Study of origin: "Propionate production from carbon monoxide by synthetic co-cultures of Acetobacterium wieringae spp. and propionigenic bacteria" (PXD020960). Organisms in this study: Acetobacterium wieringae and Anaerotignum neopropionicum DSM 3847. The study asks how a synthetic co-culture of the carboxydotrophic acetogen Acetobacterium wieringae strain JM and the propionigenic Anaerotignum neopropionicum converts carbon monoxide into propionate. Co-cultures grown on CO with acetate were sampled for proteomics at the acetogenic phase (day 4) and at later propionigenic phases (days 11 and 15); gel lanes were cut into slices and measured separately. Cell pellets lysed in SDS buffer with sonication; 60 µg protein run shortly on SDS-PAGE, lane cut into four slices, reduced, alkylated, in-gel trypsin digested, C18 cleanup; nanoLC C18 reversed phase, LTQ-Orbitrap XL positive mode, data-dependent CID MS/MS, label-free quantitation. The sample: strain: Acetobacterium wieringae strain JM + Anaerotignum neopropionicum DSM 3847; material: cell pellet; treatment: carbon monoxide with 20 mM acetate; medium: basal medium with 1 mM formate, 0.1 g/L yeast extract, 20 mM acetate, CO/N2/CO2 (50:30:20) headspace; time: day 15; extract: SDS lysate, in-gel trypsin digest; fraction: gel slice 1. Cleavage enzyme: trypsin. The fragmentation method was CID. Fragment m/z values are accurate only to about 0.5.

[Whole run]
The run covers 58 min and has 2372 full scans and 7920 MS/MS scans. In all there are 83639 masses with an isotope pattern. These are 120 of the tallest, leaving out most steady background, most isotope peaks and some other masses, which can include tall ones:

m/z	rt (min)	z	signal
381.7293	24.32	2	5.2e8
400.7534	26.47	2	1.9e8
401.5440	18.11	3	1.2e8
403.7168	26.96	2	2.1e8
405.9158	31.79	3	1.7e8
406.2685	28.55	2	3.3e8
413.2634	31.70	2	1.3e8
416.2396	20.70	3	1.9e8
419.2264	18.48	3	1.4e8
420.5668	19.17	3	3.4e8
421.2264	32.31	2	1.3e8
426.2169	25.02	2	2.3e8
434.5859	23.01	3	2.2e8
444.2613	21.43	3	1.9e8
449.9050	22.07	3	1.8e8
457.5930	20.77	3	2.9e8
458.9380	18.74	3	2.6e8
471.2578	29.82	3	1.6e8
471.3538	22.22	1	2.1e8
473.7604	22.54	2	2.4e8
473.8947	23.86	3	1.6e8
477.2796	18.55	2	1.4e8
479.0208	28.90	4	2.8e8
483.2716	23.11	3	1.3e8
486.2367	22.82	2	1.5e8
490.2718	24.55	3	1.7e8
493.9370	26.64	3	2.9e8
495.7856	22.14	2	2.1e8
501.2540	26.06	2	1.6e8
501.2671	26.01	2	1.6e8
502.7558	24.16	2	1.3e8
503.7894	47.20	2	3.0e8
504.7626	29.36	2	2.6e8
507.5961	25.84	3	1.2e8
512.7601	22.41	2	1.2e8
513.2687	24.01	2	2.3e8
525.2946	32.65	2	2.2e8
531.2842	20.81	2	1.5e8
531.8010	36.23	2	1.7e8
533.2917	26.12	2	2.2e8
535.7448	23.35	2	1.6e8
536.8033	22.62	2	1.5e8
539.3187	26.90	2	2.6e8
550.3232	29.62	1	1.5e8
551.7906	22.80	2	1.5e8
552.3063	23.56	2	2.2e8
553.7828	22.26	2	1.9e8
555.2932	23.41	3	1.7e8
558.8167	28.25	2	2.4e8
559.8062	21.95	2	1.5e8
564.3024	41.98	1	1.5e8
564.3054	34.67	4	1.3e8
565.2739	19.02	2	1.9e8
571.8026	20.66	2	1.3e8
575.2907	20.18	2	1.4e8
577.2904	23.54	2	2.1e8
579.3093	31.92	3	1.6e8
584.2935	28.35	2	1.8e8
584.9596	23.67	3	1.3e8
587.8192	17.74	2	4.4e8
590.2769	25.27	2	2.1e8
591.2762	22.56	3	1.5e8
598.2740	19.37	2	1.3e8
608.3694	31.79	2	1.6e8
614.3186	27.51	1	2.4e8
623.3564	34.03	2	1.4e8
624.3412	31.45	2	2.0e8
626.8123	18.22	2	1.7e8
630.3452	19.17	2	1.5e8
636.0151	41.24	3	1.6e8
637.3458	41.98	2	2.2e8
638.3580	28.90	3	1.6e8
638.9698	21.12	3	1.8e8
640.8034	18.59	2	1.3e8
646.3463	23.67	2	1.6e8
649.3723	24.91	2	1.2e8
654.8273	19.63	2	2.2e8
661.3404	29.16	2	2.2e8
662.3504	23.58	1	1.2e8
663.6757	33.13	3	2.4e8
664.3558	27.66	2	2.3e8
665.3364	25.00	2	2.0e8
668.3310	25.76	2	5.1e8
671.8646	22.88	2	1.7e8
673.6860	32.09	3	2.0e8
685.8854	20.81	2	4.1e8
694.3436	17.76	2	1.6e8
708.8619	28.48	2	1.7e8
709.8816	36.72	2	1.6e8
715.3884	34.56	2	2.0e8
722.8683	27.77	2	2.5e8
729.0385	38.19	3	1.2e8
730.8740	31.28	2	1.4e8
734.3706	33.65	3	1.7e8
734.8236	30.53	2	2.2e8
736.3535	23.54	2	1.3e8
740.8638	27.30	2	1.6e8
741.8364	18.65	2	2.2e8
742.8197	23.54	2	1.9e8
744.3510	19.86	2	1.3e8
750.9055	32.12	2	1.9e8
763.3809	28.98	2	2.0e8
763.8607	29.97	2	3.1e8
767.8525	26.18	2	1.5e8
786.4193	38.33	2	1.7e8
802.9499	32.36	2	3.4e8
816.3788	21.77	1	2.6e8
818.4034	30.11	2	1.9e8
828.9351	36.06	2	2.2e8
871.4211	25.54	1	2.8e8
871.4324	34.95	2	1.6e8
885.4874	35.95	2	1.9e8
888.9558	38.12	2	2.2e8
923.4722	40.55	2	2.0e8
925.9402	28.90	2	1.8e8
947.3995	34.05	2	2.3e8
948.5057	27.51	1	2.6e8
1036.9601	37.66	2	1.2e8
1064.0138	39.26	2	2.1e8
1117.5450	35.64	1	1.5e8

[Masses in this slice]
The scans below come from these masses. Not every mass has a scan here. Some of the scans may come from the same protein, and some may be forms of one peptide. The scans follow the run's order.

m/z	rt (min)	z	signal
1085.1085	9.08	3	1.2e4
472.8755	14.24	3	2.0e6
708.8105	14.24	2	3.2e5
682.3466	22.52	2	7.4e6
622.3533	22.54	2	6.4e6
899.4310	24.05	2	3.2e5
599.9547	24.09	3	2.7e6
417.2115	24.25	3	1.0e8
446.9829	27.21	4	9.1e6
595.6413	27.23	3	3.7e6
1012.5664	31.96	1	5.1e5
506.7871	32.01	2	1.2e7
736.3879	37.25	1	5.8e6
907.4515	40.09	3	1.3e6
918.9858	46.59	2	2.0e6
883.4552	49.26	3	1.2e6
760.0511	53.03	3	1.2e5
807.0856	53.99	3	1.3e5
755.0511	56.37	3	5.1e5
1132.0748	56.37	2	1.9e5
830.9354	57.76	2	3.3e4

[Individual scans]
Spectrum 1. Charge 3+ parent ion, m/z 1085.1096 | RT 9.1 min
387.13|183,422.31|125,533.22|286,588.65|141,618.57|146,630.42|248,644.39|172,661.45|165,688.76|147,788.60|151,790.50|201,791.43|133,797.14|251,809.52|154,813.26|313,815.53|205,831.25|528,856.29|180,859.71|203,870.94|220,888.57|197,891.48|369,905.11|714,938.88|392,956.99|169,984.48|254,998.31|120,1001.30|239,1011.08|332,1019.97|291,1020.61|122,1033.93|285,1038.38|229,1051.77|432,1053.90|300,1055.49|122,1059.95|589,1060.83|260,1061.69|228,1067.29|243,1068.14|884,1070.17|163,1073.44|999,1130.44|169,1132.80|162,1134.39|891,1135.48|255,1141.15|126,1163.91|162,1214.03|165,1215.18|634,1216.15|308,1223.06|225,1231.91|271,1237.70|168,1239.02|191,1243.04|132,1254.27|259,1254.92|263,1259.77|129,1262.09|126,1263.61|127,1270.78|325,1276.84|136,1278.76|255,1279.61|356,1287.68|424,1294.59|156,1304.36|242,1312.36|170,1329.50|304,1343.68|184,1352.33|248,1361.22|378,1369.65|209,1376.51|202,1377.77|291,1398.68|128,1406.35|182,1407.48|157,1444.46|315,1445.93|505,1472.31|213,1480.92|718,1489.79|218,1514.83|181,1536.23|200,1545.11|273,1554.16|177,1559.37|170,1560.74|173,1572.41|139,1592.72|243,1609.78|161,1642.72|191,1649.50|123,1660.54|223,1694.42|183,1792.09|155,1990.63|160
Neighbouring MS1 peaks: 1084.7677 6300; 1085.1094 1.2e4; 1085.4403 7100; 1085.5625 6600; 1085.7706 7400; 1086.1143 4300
Peptide candidates: no peptide assigned

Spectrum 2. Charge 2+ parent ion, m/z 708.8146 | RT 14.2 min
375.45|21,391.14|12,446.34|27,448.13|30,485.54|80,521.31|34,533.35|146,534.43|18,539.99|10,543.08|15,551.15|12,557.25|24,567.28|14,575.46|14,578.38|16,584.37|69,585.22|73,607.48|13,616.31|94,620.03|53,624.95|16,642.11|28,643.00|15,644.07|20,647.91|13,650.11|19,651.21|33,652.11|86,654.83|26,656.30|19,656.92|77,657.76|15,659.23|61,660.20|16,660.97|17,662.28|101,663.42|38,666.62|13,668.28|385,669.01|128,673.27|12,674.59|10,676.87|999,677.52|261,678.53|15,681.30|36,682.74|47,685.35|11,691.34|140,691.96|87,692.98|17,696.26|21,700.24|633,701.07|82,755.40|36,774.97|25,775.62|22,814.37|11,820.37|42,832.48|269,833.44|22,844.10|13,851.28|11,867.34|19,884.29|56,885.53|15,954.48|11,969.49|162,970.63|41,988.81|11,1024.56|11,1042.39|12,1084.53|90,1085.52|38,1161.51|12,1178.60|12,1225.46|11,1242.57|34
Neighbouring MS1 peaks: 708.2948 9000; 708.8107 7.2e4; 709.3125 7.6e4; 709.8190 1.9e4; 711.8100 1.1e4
Peptide candidates:
#1 NAM[Oxidation]DHGLESAAER: near certain
Assigned peaks:
y4	446.34
b4	448.13
y9^2+	485.54
y5	533.35
y5 13C	534.43
a5	557.25
b5	585.22
y11^2+	616.31
b6	642.11
b6 13C	643.00
y12^2+	652.11
y6	662.28
y6 13C	663.42
precursor-H2O^2+	700.24
b7	755.40
y8	832.48
y8 13C	833.44
b8	884.29
y9	969.49
y9 13C	970.63
y10	1084.53
b12	1242.57

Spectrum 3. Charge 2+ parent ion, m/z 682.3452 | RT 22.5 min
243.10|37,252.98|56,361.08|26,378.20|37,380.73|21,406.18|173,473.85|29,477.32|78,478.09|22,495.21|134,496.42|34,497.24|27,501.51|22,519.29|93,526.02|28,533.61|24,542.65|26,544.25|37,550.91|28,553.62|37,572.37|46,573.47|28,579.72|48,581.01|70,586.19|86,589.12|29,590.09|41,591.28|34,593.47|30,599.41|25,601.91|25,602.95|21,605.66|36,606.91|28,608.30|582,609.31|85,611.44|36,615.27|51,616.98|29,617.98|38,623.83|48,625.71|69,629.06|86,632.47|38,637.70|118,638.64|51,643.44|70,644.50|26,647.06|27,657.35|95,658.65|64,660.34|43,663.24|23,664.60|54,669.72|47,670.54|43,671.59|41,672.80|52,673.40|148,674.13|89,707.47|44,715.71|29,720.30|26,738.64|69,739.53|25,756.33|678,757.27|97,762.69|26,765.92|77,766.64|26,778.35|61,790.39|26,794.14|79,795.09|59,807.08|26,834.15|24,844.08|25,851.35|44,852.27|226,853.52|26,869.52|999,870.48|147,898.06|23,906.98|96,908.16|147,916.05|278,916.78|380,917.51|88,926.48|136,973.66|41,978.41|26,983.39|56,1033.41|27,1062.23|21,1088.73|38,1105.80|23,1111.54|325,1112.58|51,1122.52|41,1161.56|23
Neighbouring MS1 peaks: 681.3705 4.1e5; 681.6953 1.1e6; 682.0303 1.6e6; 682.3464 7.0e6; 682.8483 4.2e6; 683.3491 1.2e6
Peptide candidates:
#1 IKDNDAVIGGQYA: near certain
Assigned peaks:
y5	495.21
b5	586.19
y6	608.30
y6 13C	609.31
b6	657.35
precursor-H2O^2+	673.40
b7	756.33
b7 13C	757.27
y8	778.35
b8-H2O	851.35
b8	869.52
b8 13C	870.48
b9	926.48
b11	1111.54
b11 13C	1112.58
y11	1122.52

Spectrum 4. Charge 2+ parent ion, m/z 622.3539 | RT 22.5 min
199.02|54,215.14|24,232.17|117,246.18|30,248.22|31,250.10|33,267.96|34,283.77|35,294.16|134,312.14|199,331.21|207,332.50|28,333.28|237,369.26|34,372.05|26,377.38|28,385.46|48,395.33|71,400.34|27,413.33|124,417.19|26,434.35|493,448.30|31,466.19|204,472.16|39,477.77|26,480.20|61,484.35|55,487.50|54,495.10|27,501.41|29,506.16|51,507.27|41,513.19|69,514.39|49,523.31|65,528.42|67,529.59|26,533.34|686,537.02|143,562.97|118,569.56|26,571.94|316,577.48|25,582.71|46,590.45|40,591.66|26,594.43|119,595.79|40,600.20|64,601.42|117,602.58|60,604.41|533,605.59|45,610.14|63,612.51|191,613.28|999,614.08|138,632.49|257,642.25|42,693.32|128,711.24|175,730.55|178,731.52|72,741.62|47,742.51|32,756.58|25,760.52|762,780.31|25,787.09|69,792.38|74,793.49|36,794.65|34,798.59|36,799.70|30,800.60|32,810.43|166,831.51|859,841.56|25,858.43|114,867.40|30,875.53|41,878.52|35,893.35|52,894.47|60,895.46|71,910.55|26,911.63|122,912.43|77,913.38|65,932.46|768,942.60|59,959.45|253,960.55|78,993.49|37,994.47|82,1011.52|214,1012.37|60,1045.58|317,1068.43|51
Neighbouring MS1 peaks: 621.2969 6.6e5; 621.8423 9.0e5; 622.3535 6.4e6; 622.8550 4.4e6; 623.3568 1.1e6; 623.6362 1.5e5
Peptide candidates:
#1 TPLTAQVVTSAR: near certain
Assigned peaks:
b2	199.02
y2	246.18
b3-H2O	294.16
b3	312.14
y3	333.28
b4-H2O	395.33
b4	413.33
y4	434.35
b5-H2O	466.19
b5	484.35
y5	533.34
y11-H2O^2+	562.97
y11^2+	571.94
b6-H2O	594.43
b6	612.51
precursor-H2O^2+	613.28
y6	632.49
b7-H2O	693.32
b7	711.24
y7	760.52
b8	810.43
y8	831.51
b9-NH3	894.47
b9	911.63
y9	932.46
y10	1045.58

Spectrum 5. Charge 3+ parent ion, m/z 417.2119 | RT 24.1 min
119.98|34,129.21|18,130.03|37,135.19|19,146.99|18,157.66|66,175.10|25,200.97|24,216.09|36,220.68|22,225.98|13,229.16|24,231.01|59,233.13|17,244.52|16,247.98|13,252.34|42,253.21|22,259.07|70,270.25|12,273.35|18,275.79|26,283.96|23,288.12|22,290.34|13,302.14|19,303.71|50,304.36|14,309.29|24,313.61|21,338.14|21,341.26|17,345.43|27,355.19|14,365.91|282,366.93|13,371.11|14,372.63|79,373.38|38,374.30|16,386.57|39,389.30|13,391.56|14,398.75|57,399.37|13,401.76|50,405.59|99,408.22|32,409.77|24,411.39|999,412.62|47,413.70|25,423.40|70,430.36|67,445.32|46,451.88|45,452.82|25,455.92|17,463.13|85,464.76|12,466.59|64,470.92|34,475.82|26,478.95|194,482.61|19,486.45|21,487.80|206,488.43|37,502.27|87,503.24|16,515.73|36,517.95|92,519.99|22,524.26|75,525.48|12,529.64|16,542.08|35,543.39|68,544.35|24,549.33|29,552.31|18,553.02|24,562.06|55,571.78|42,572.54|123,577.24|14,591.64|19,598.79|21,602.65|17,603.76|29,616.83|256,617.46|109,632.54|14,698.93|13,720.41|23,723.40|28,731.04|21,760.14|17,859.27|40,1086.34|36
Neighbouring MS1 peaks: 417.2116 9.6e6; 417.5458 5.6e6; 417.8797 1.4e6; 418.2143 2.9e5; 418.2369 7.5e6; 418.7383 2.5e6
Peptide candidates:
#1 FKDLGEEHFK: toss-up
#2 QFEDGYHIIK: long shot
More than one sequence is compatible with the scan.
Assigned peaks, assuming the first:
precursor-H2O^3+	411.39
y7^2+	430.36
b8^2+ or y8-H2O^2+	478.95
y8^2+	487.80

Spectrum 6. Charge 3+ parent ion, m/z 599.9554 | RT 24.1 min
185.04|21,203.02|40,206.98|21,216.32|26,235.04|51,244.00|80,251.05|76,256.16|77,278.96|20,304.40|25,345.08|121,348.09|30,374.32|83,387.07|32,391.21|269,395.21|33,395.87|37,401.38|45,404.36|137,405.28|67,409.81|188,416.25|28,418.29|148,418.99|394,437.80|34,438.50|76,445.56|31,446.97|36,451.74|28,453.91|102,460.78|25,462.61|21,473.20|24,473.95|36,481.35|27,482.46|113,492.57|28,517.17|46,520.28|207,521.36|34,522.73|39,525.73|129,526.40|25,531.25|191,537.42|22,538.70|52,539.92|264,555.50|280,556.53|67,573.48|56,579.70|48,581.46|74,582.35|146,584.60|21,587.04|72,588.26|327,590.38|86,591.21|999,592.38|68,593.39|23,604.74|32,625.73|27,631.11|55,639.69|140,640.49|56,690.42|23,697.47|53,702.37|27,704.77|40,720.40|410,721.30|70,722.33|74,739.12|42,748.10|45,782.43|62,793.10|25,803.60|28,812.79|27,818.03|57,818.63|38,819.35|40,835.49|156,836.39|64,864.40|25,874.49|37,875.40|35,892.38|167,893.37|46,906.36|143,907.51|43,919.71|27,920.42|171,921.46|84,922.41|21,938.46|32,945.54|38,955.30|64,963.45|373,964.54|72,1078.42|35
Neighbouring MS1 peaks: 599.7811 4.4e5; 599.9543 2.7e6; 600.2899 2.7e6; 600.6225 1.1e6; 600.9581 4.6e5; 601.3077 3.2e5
Peptide candidates:
#1 QTHIQNIGWEADTER: near certain
Assigned peaks:
b7^2+	418.29
y7^2+	453.91
y8^2+	482.46
y4	520.28
y4 13C	521.36
b9-NH3^2+ or b9-H2O^2+	531.25
b9^2+	539.92
b5-H2O	590.38
y5	591.21
y5 13C	592.38
b11^2+	639.69
y6	720.40
y6 13C	721.30
b6	722.33
b7 or y14^2+	835.49
b8	892.38
b8 13C	893.37
y7	906.36
y7 13C	907.51
y8	963.45
y8 13C	964.54

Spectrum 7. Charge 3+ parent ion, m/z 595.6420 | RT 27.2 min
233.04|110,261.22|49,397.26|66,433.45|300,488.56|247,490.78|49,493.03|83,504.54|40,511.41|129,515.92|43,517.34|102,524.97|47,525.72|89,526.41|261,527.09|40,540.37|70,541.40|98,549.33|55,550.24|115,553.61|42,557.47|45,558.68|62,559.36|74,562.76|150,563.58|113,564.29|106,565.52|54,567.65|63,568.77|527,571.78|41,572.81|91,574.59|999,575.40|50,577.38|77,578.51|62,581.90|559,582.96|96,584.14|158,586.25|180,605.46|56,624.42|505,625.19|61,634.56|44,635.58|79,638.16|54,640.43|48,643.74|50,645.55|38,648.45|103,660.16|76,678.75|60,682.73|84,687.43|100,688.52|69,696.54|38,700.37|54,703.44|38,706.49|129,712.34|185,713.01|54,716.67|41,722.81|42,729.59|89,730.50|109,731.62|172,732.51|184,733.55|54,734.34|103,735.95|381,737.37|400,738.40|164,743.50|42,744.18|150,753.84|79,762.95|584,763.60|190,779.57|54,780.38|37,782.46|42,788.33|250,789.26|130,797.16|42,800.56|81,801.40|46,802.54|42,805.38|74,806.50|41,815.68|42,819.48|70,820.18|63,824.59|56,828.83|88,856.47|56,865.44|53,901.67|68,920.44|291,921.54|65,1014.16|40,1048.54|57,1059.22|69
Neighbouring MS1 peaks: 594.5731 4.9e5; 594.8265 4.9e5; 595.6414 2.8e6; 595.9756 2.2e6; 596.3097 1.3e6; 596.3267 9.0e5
Peptide candidates:
#1 M[Oxidation]ITKDEADKIINSYK: near certain
Assigned peaks:
a2	233.04
b2	261.22
y3	397.26
y7^2+	433.45
y4	511.41
y9^2+	526.41
b5	605.46
y5	624.42
y11^2+	648.45
y12^2+	712.34
b13-H2O^2+	729.59
b6	734.34
y6	737.37
y13^2+	762.95
b7	805.38
b7 13C	806.50
y7	865.44
b8	920.44
b8 13C	921.54
b9	1048.54

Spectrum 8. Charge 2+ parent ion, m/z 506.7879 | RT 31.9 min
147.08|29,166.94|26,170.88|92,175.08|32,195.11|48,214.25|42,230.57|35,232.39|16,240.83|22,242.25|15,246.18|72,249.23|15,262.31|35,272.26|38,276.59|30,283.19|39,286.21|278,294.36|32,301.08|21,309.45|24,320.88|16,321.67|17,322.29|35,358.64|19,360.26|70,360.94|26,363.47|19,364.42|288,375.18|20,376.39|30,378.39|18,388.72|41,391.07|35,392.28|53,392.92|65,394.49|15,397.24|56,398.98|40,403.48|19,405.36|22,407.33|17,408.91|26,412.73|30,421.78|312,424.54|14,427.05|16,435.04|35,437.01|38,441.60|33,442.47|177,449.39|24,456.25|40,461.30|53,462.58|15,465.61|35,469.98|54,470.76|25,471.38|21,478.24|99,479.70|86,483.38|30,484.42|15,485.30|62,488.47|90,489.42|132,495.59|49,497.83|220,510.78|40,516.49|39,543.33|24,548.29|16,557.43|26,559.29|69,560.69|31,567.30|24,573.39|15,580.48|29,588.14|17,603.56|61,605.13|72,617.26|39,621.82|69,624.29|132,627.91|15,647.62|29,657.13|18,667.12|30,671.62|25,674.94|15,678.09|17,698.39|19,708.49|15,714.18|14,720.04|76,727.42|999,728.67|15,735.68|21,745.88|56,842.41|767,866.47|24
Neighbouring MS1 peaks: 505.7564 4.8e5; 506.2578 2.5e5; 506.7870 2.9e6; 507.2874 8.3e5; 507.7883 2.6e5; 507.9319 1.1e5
Peptide candidates:
#1 GLDPAGILEK: near certain
Assigned peaks:
y1	147.08
b2	170.88
b3	286.21
y7^2+	364.42
y8^2+	421.78
y9^2+	478.24
y4-NH3	485.30
precursor-H2O^2+	497.83
y5	559.29
b7	624.29
y7	727.42
y8	842.41
b9	866.47

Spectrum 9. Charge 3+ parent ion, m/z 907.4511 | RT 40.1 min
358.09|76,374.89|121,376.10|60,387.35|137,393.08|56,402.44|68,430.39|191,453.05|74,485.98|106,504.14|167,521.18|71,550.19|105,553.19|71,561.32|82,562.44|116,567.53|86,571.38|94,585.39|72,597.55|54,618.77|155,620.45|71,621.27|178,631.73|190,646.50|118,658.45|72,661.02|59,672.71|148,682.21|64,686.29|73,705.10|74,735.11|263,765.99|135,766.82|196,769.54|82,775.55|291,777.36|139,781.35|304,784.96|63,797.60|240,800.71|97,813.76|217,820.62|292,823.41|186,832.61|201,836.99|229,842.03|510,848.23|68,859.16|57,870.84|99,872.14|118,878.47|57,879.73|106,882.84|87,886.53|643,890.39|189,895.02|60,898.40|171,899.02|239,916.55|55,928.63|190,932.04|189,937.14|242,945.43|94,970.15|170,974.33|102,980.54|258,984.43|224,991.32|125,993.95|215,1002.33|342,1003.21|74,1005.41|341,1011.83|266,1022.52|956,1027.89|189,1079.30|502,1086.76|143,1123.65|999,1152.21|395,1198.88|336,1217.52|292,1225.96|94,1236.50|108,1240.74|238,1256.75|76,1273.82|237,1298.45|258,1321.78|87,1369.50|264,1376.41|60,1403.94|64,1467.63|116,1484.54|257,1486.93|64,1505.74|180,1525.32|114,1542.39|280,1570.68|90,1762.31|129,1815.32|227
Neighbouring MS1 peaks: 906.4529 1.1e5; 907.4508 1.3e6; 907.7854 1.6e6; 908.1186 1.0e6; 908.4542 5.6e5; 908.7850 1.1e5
Peptide candidates:
#1 IKNNETLLDENEALTGETDAFLNR: near certain
Assigned peaks:
b4-NH3	453.05
b9^2+	521.18
y10^2+	562.44
y11^2+	618.77
y5	620.45
b6-H2O	682.21
y6	735.11
b16^2+	878.47
y16^2+ or a8	898.40
b18-H2O^2+	984.43
b18^2+	993.95
y9-NH3	1005.41
y9	1022.52
b20^2+	1086.76
y10	1123.65
y11	1236.50
b23^2+	1273.82
b13	1484.54

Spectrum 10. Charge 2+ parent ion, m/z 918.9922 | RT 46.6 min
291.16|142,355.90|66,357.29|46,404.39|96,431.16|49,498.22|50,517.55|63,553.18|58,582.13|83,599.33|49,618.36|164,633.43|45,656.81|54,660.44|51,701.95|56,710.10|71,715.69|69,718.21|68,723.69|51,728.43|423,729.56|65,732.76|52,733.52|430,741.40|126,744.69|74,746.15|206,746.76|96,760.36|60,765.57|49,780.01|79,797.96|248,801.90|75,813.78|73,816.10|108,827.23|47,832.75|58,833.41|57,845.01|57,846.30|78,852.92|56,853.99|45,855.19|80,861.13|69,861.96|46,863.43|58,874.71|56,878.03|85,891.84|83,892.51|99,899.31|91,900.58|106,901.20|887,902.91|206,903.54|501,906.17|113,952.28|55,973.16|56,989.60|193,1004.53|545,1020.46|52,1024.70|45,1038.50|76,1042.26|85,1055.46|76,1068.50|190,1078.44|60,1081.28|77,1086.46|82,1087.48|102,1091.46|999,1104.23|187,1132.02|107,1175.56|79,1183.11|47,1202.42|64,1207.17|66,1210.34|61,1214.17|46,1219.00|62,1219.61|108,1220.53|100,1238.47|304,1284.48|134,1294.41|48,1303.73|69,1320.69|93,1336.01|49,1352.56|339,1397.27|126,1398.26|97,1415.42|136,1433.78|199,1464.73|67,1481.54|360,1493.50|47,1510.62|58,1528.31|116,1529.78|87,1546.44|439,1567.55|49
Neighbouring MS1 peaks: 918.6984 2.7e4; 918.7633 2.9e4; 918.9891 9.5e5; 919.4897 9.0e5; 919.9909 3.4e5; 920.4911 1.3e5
Peptide candidates:
#1 EIIENFSTGLDTIIGSK: very likely
Assigned peaks:
y3	291.16
b5-NH3	582.13
b5	599.33
y6	618.36
a6	718.21
b6-H2O	728.43
b6-H2O 13C	729.56
y7	733.52
y14^2+	741.40
b6	746.15
y15^2+	797.96
b7-NH3	816.10
b7	833.41
y8	846.30
y9	903.54
y10	1004.53
b10-H2O	1086.46
b10-NH3	1087.48
y11	1091.46
b10	1104.23
b11-NH3	1202.42
b11	1219.61
b11 13C	1220.53
y12	1238.47
b12	1320.69
y13	1352.56
b13	1433.78
y14	1481.54
b14-NH3	1529.78
b14	1546.44

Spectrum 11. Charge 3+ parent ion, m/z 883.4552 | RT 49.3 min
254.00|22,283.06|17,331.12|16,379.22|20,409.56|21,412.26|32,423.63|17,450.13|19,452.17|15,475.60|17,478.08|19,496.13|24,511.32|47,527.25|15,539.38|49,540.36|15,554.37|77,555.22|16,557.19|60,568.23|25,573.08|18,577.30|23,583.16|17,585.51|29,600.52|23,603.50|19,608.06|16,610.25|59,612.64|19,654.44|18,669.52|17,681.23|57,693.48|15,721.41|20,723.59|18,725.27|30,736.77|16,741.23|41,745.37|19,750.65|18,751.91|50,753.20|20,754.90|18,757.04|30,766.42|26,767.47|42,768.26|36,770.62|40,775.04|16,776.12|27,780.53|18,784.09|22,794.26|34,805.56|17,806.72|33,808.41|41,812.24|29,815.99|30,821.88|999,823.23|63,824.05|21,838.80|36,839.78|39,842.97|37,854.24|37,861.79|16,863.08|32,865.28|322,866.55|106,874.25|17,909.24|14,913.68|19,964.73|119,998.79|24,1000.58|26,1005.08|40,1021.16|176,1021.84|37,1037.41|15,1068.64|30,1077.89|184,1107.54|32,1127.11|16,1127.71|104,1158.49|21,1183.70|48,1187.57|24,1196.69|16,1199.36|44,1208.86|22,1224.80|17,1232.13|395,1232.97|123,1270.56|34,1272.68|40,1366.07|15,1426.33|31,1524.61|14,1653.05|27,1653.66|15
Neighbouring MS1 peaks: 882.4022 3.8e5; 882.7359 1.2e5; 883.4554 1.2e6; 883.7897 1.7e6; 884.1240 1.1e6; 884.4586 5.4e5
Peptide candidates:
#1 NAPIVLLDEATAFADPENEHLIQK: near certain
Assigned peaks:
b4-NH3	379.22
y9^2+	554.37
b7	721.41
y6	767.47
y22^3+	821.88
y17^2+	964.73
y18^2+	1021.16
y19^2+	1077.89
y9	1107.54
y21^2+	1183.70
b22^2+	1187.57
y22^2+	1232.13

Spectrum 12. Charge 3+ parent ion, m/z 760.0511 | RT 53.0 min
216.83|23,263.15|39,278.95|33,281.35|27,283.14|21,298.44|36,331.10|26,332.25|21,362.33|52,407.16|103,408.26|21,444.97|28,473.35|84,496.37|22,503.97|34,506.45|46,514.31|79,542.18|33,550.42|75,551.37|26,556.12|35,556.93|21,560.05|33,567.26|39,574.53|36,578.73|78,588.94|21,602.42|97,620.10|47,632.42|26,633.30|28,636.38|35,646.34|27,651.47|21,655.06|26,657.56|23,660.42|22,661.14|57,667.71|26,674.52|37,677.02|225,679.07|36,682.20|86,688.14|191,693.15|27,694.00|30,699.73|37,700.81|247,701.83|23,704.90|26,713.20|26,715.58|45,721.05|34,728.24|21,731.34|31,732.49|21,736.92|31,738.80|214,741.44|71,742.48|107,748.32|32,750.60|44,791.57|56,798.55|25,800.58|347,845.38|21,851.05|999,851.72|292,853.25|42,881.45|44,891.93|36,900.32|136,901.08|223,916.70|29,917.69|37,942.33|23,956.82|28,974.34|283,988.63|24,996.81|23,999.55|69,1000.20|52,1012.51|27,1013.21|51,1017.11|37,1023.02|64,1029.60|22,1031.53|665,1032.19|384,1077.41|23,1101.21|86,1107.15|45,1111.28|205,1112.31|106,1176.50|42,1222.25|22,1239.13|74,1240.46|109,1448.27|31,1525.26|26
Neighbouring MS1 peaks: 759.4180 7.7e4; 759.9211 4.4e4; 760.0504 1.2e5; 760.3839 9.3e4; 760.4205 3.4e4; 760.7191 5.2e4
Peptide candidates:
#1 SEDM[Oxidation]VTSIEDVVNKLEGQLR: near certain
Assigned peaks:
y4	473.35
y5	602.42
y18-H2O^3+	682.20
y18^3+	688.14
y12^2+	700.81
y14^2+	800.58
y15^2+	851.05
y16^2+	900.32
y17^2+	974.34
y18^2+	1031.53

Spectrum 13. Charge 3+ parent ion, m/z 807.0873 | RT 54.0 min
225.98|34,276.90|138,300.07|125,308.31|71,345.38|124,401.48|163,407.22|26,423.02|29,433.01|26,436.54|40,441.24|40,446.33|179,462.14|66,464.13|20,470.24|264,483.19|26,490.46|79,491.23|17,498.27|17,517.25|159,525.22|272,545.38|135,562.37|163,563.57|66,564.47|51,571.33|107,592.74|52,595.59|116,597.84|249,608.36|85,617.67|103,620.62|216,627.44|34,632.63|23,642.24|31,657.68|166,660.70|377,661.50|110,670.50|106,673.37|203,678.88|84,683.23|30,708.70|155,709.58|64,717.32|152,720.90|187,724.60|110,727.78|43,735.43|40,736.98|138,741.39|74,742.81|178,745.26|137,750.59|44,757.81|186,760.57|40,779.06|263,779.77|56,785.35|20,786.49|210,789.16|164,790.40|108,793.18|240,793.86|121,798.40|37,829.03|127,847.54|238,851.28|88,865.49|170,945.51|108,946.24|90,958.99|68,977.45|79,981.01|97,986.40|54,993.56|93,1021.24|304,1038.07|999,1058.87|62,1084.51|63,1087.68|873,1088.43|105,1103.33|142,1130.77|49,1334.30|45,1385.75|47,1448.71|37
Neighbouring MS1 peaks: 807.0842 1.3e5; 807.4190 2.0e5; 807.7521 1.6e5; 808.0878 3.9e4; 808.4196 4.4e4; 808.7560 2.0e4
Peptide candidates:
#1 NMVNATMAGLAELTTVEEVAAKR: near certain
Assigned peaks:
b4-H2O	441.24
y6 or y12^2+	673.37
b7-NH3	745.26
y15^2+	793.86
y18^2+	945.51
y19^2+	981.01
b10-NH3	986.40
y20^2+	1038.07
y21^2+	1087.68

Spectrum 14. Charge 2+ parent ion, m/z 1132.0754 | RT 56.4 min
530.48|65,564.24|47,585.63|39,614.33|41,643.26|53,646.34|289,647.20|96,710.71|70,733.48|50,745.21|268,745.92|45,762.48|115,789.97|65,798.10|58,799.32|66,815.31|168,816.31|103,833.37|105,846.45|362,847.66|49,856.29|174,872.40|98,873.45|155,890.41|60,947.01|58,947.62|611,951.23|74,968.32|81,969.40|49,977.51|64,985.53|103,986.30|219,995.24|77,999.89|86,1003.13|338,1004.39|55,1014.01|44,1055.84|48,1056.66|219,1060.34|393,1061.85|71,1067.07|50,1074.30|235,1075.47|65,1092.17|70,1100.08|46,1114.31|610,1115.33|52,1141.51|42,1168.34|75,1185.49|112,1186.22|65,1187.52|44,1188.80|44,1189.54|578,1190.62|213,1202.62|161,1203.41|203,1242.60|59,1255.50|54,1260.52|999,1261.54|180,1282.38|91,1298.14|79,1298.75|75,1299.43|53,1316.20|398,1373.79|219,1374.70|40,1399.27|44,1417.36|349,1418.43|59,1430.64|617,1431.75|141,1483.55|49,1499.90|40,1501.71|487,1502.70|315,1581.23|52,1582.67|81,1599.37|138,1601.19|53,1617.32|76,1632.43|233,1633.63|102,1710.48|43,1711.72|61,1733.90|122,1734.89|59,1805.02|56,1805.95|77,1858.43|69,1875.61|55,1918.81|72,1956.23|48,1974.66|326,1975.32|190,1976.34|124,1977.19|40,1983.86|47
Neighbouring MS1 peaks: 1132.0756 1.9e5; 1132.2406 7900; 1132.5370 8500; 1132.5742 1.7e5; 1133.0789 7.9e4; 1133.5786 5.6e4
Peptide candidates:
#1 NMVNATMAGLAELTTVEEVAAK: near certain
Assigned peaks:
y6	646.34
y6 13C	647.20
y7 or b7-NH3	745.21
b7	762.48
b8-H2O	815.31
b8	833.37
y8	846.45
b9-H2O	872.40
b9	890.41
y9	947.62
b10-NH3	986.30
b10	1003.13
y10	1060.34
b11	1074.30
b11 13C	1075.47
b12-H2O	1185.49
y11	1189.54
y11 13C	1190.62
b12	1203.41
y12-H2O	1242.60
y12	1260.52
y12 13C	1261.54
b13-NH3	1299.43
b13	1316.20
y13	1373.79
y13 13C	1374.70
b14	1417.36
b14 13C	1418.43
y14	1430.64
y14 13C	1431.75
y15-H2O	1483.55
y15	1501.71
y15 13C	1502.70
y16	1632.43
y16 13C	1633.63
y17	1733.90
y17 13C	1734.89
b18	1875.61
y19	1918.81
b19	1974.66

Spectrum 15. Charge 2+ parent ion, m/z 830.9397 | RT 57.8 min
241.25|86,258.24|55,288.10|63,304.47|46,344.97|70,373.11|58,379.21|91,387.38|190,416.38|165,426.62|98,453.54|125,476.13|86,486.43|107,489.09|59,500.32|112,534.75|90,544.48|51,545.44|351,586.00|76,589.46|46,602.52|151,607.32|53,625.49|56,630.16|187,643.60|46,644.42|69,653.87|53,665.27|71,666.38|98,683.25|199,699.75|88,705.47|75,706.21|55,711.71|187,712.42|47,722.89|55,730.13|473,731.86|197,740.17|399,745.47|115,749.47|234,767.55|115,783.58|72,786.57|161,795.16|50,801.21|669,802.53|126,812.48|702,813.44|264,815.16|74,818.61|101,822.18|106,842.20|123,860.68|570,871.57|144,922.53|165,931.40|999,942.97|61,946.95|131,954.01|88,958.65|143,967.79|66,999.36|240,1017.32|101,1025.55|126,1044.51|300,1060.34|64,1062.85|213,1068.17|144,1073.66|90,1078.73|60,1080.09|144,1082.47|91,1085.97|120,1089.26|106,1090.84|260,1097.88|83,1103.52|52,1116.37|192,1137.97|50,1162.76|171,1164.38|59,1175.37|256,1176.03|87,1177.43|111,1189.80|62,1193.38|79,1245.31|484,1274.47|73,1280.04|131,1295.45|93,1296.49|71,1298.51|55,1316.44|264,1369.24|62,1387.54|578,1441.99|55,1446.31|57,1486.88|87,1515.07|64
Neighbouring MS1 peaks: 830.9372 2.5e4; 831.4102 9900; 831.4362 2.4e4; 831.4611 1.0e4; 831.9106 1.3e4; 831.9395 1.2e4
Peptide candidates:
#1 ESAVVMLADTVEAAVR: very likely
Assigned peaks:
b3	288.10
y3	344.97
y5	545.44
y6	644.42
y14^2+	722.89
b7	730.13
y7	745.47
b8	801.21
y8-H2O	842.20
y8	860.68
y9	931.40
b10-H2O	999.36
b10	1017.32
y10	1044.51
b11	1116.37
y11	1175.37
b12	1245.31
y12	1274.47
b13-H2O	1298.51
b13	1316.44
b14	1387.54

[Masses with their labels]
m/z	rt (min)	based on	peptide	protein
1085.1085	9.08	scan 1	unlabelled	-
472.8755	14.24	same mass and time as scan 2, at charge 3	NAM[Oxidation]DHGLESAAER	Chemotaxis protein CheA (A0A5D0WPC7)
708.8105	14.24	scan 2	NAM[Oxidation]DHGLESAAER	Chemotaxis protein CheA (A0A5D0WPC7)
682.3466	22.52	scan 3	IKDNDAVIGGQYA	msbA
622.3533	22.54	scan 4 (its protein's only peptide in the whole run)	TPLTAQVVTSAR	ribD (rests on one peptide)
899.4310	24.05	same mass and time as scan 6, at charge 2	QTHIQNIGWEADTER	Clostridial hydrophobic W (A0A5D0WQQ7)
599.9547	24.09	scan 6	QTHIQNIGWEADTER	Clostridial hydrophobic W (A0A5D0WQQ7)
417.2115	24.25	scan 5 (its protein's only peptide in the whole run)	FKDLGEEHFK (uncertain)	ALB of Bos taurus, a contaminant, if the peptide is right (rests on one peptide)
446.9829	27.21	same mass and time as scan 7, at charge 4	M[Oxidation]ITKDEADKIINSYK	Clostridial hydrophobic W (A0A5D0WQQ7)
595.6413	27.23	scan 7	M[Oxidation]ITKDEADKIINSYK	Clostridial hydrophobic W (A0A5D0WQQ7)
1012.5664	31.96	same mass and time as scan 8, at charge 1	GLDPAGILEK	Chemotaxis protein CheA (A0A5D0WPC7)
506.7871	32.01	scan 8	GLDPAGILEK	Chemotaxis protein CheA (A0A5D0WPC7)
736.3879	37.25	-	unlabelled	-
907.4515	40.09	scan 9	IKNNETLLDENEALTGETDAFLNR	Chemotaxis protein CheA (A0A5D0WPC7)
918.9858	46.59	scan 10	EIIENFSTGLDTIIGSK	msbA
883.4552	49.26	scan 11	NAPIVLLDEATAFADPENEHLIQK	msbA
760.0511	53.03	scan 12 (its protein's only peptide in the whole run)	SEDM[Oxidation]VTSIEDVVNKLEGQLR	raiA (rests on one peptide)
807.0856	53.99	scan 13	NMVNATMAGLAELTTVEEVAAKR	rpsE
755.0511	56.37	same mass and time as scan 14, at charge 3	NMVNATMAGLAELTTVEEVAAK	rpsE
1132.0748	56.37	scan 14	NMVNATMAGLAELTTVEEVAAK	rpsE
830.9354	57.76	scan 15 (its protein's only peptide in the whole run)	ESAVVMLADTVEAAVR	Ribonuclease Y (A0A136WJ43) (rests on one peptide)

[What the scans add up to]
- Scans 2, 8 and 9: 3 peptides of Chemotaxis protein CheA (FXB42_08955, A0A5D0WPC7, Acetobacterium wieringae). These scans cover residues 111-134, 442-454 and 486-495 of its 712 residues.
- Scans 3, 10 and 11: 3 peptides of Lipid A export ATP-binding/permease protein MsbA (msbA, A0A136WCI6, Anaerotignum neopropionicum). These scans cover residues 463-479, 500-523 and 589-601 of its 601 residues.
- Scans 6 and 7: 2 peptides of Clostridial hydrophobic W (FXB42_06730, A0A5D0WQQ7, Acetobacterium wieringae). These scans cover residues 30-44 and 297-311 of its 321 residues.
- Scans 13 and 14: 2 peptides of Small ribosomal subunit protein uS5 (rpsE, A0A1F2PKD7, Acetobacterium wieringae). These scans cover residues 137-159 of its 168 residues.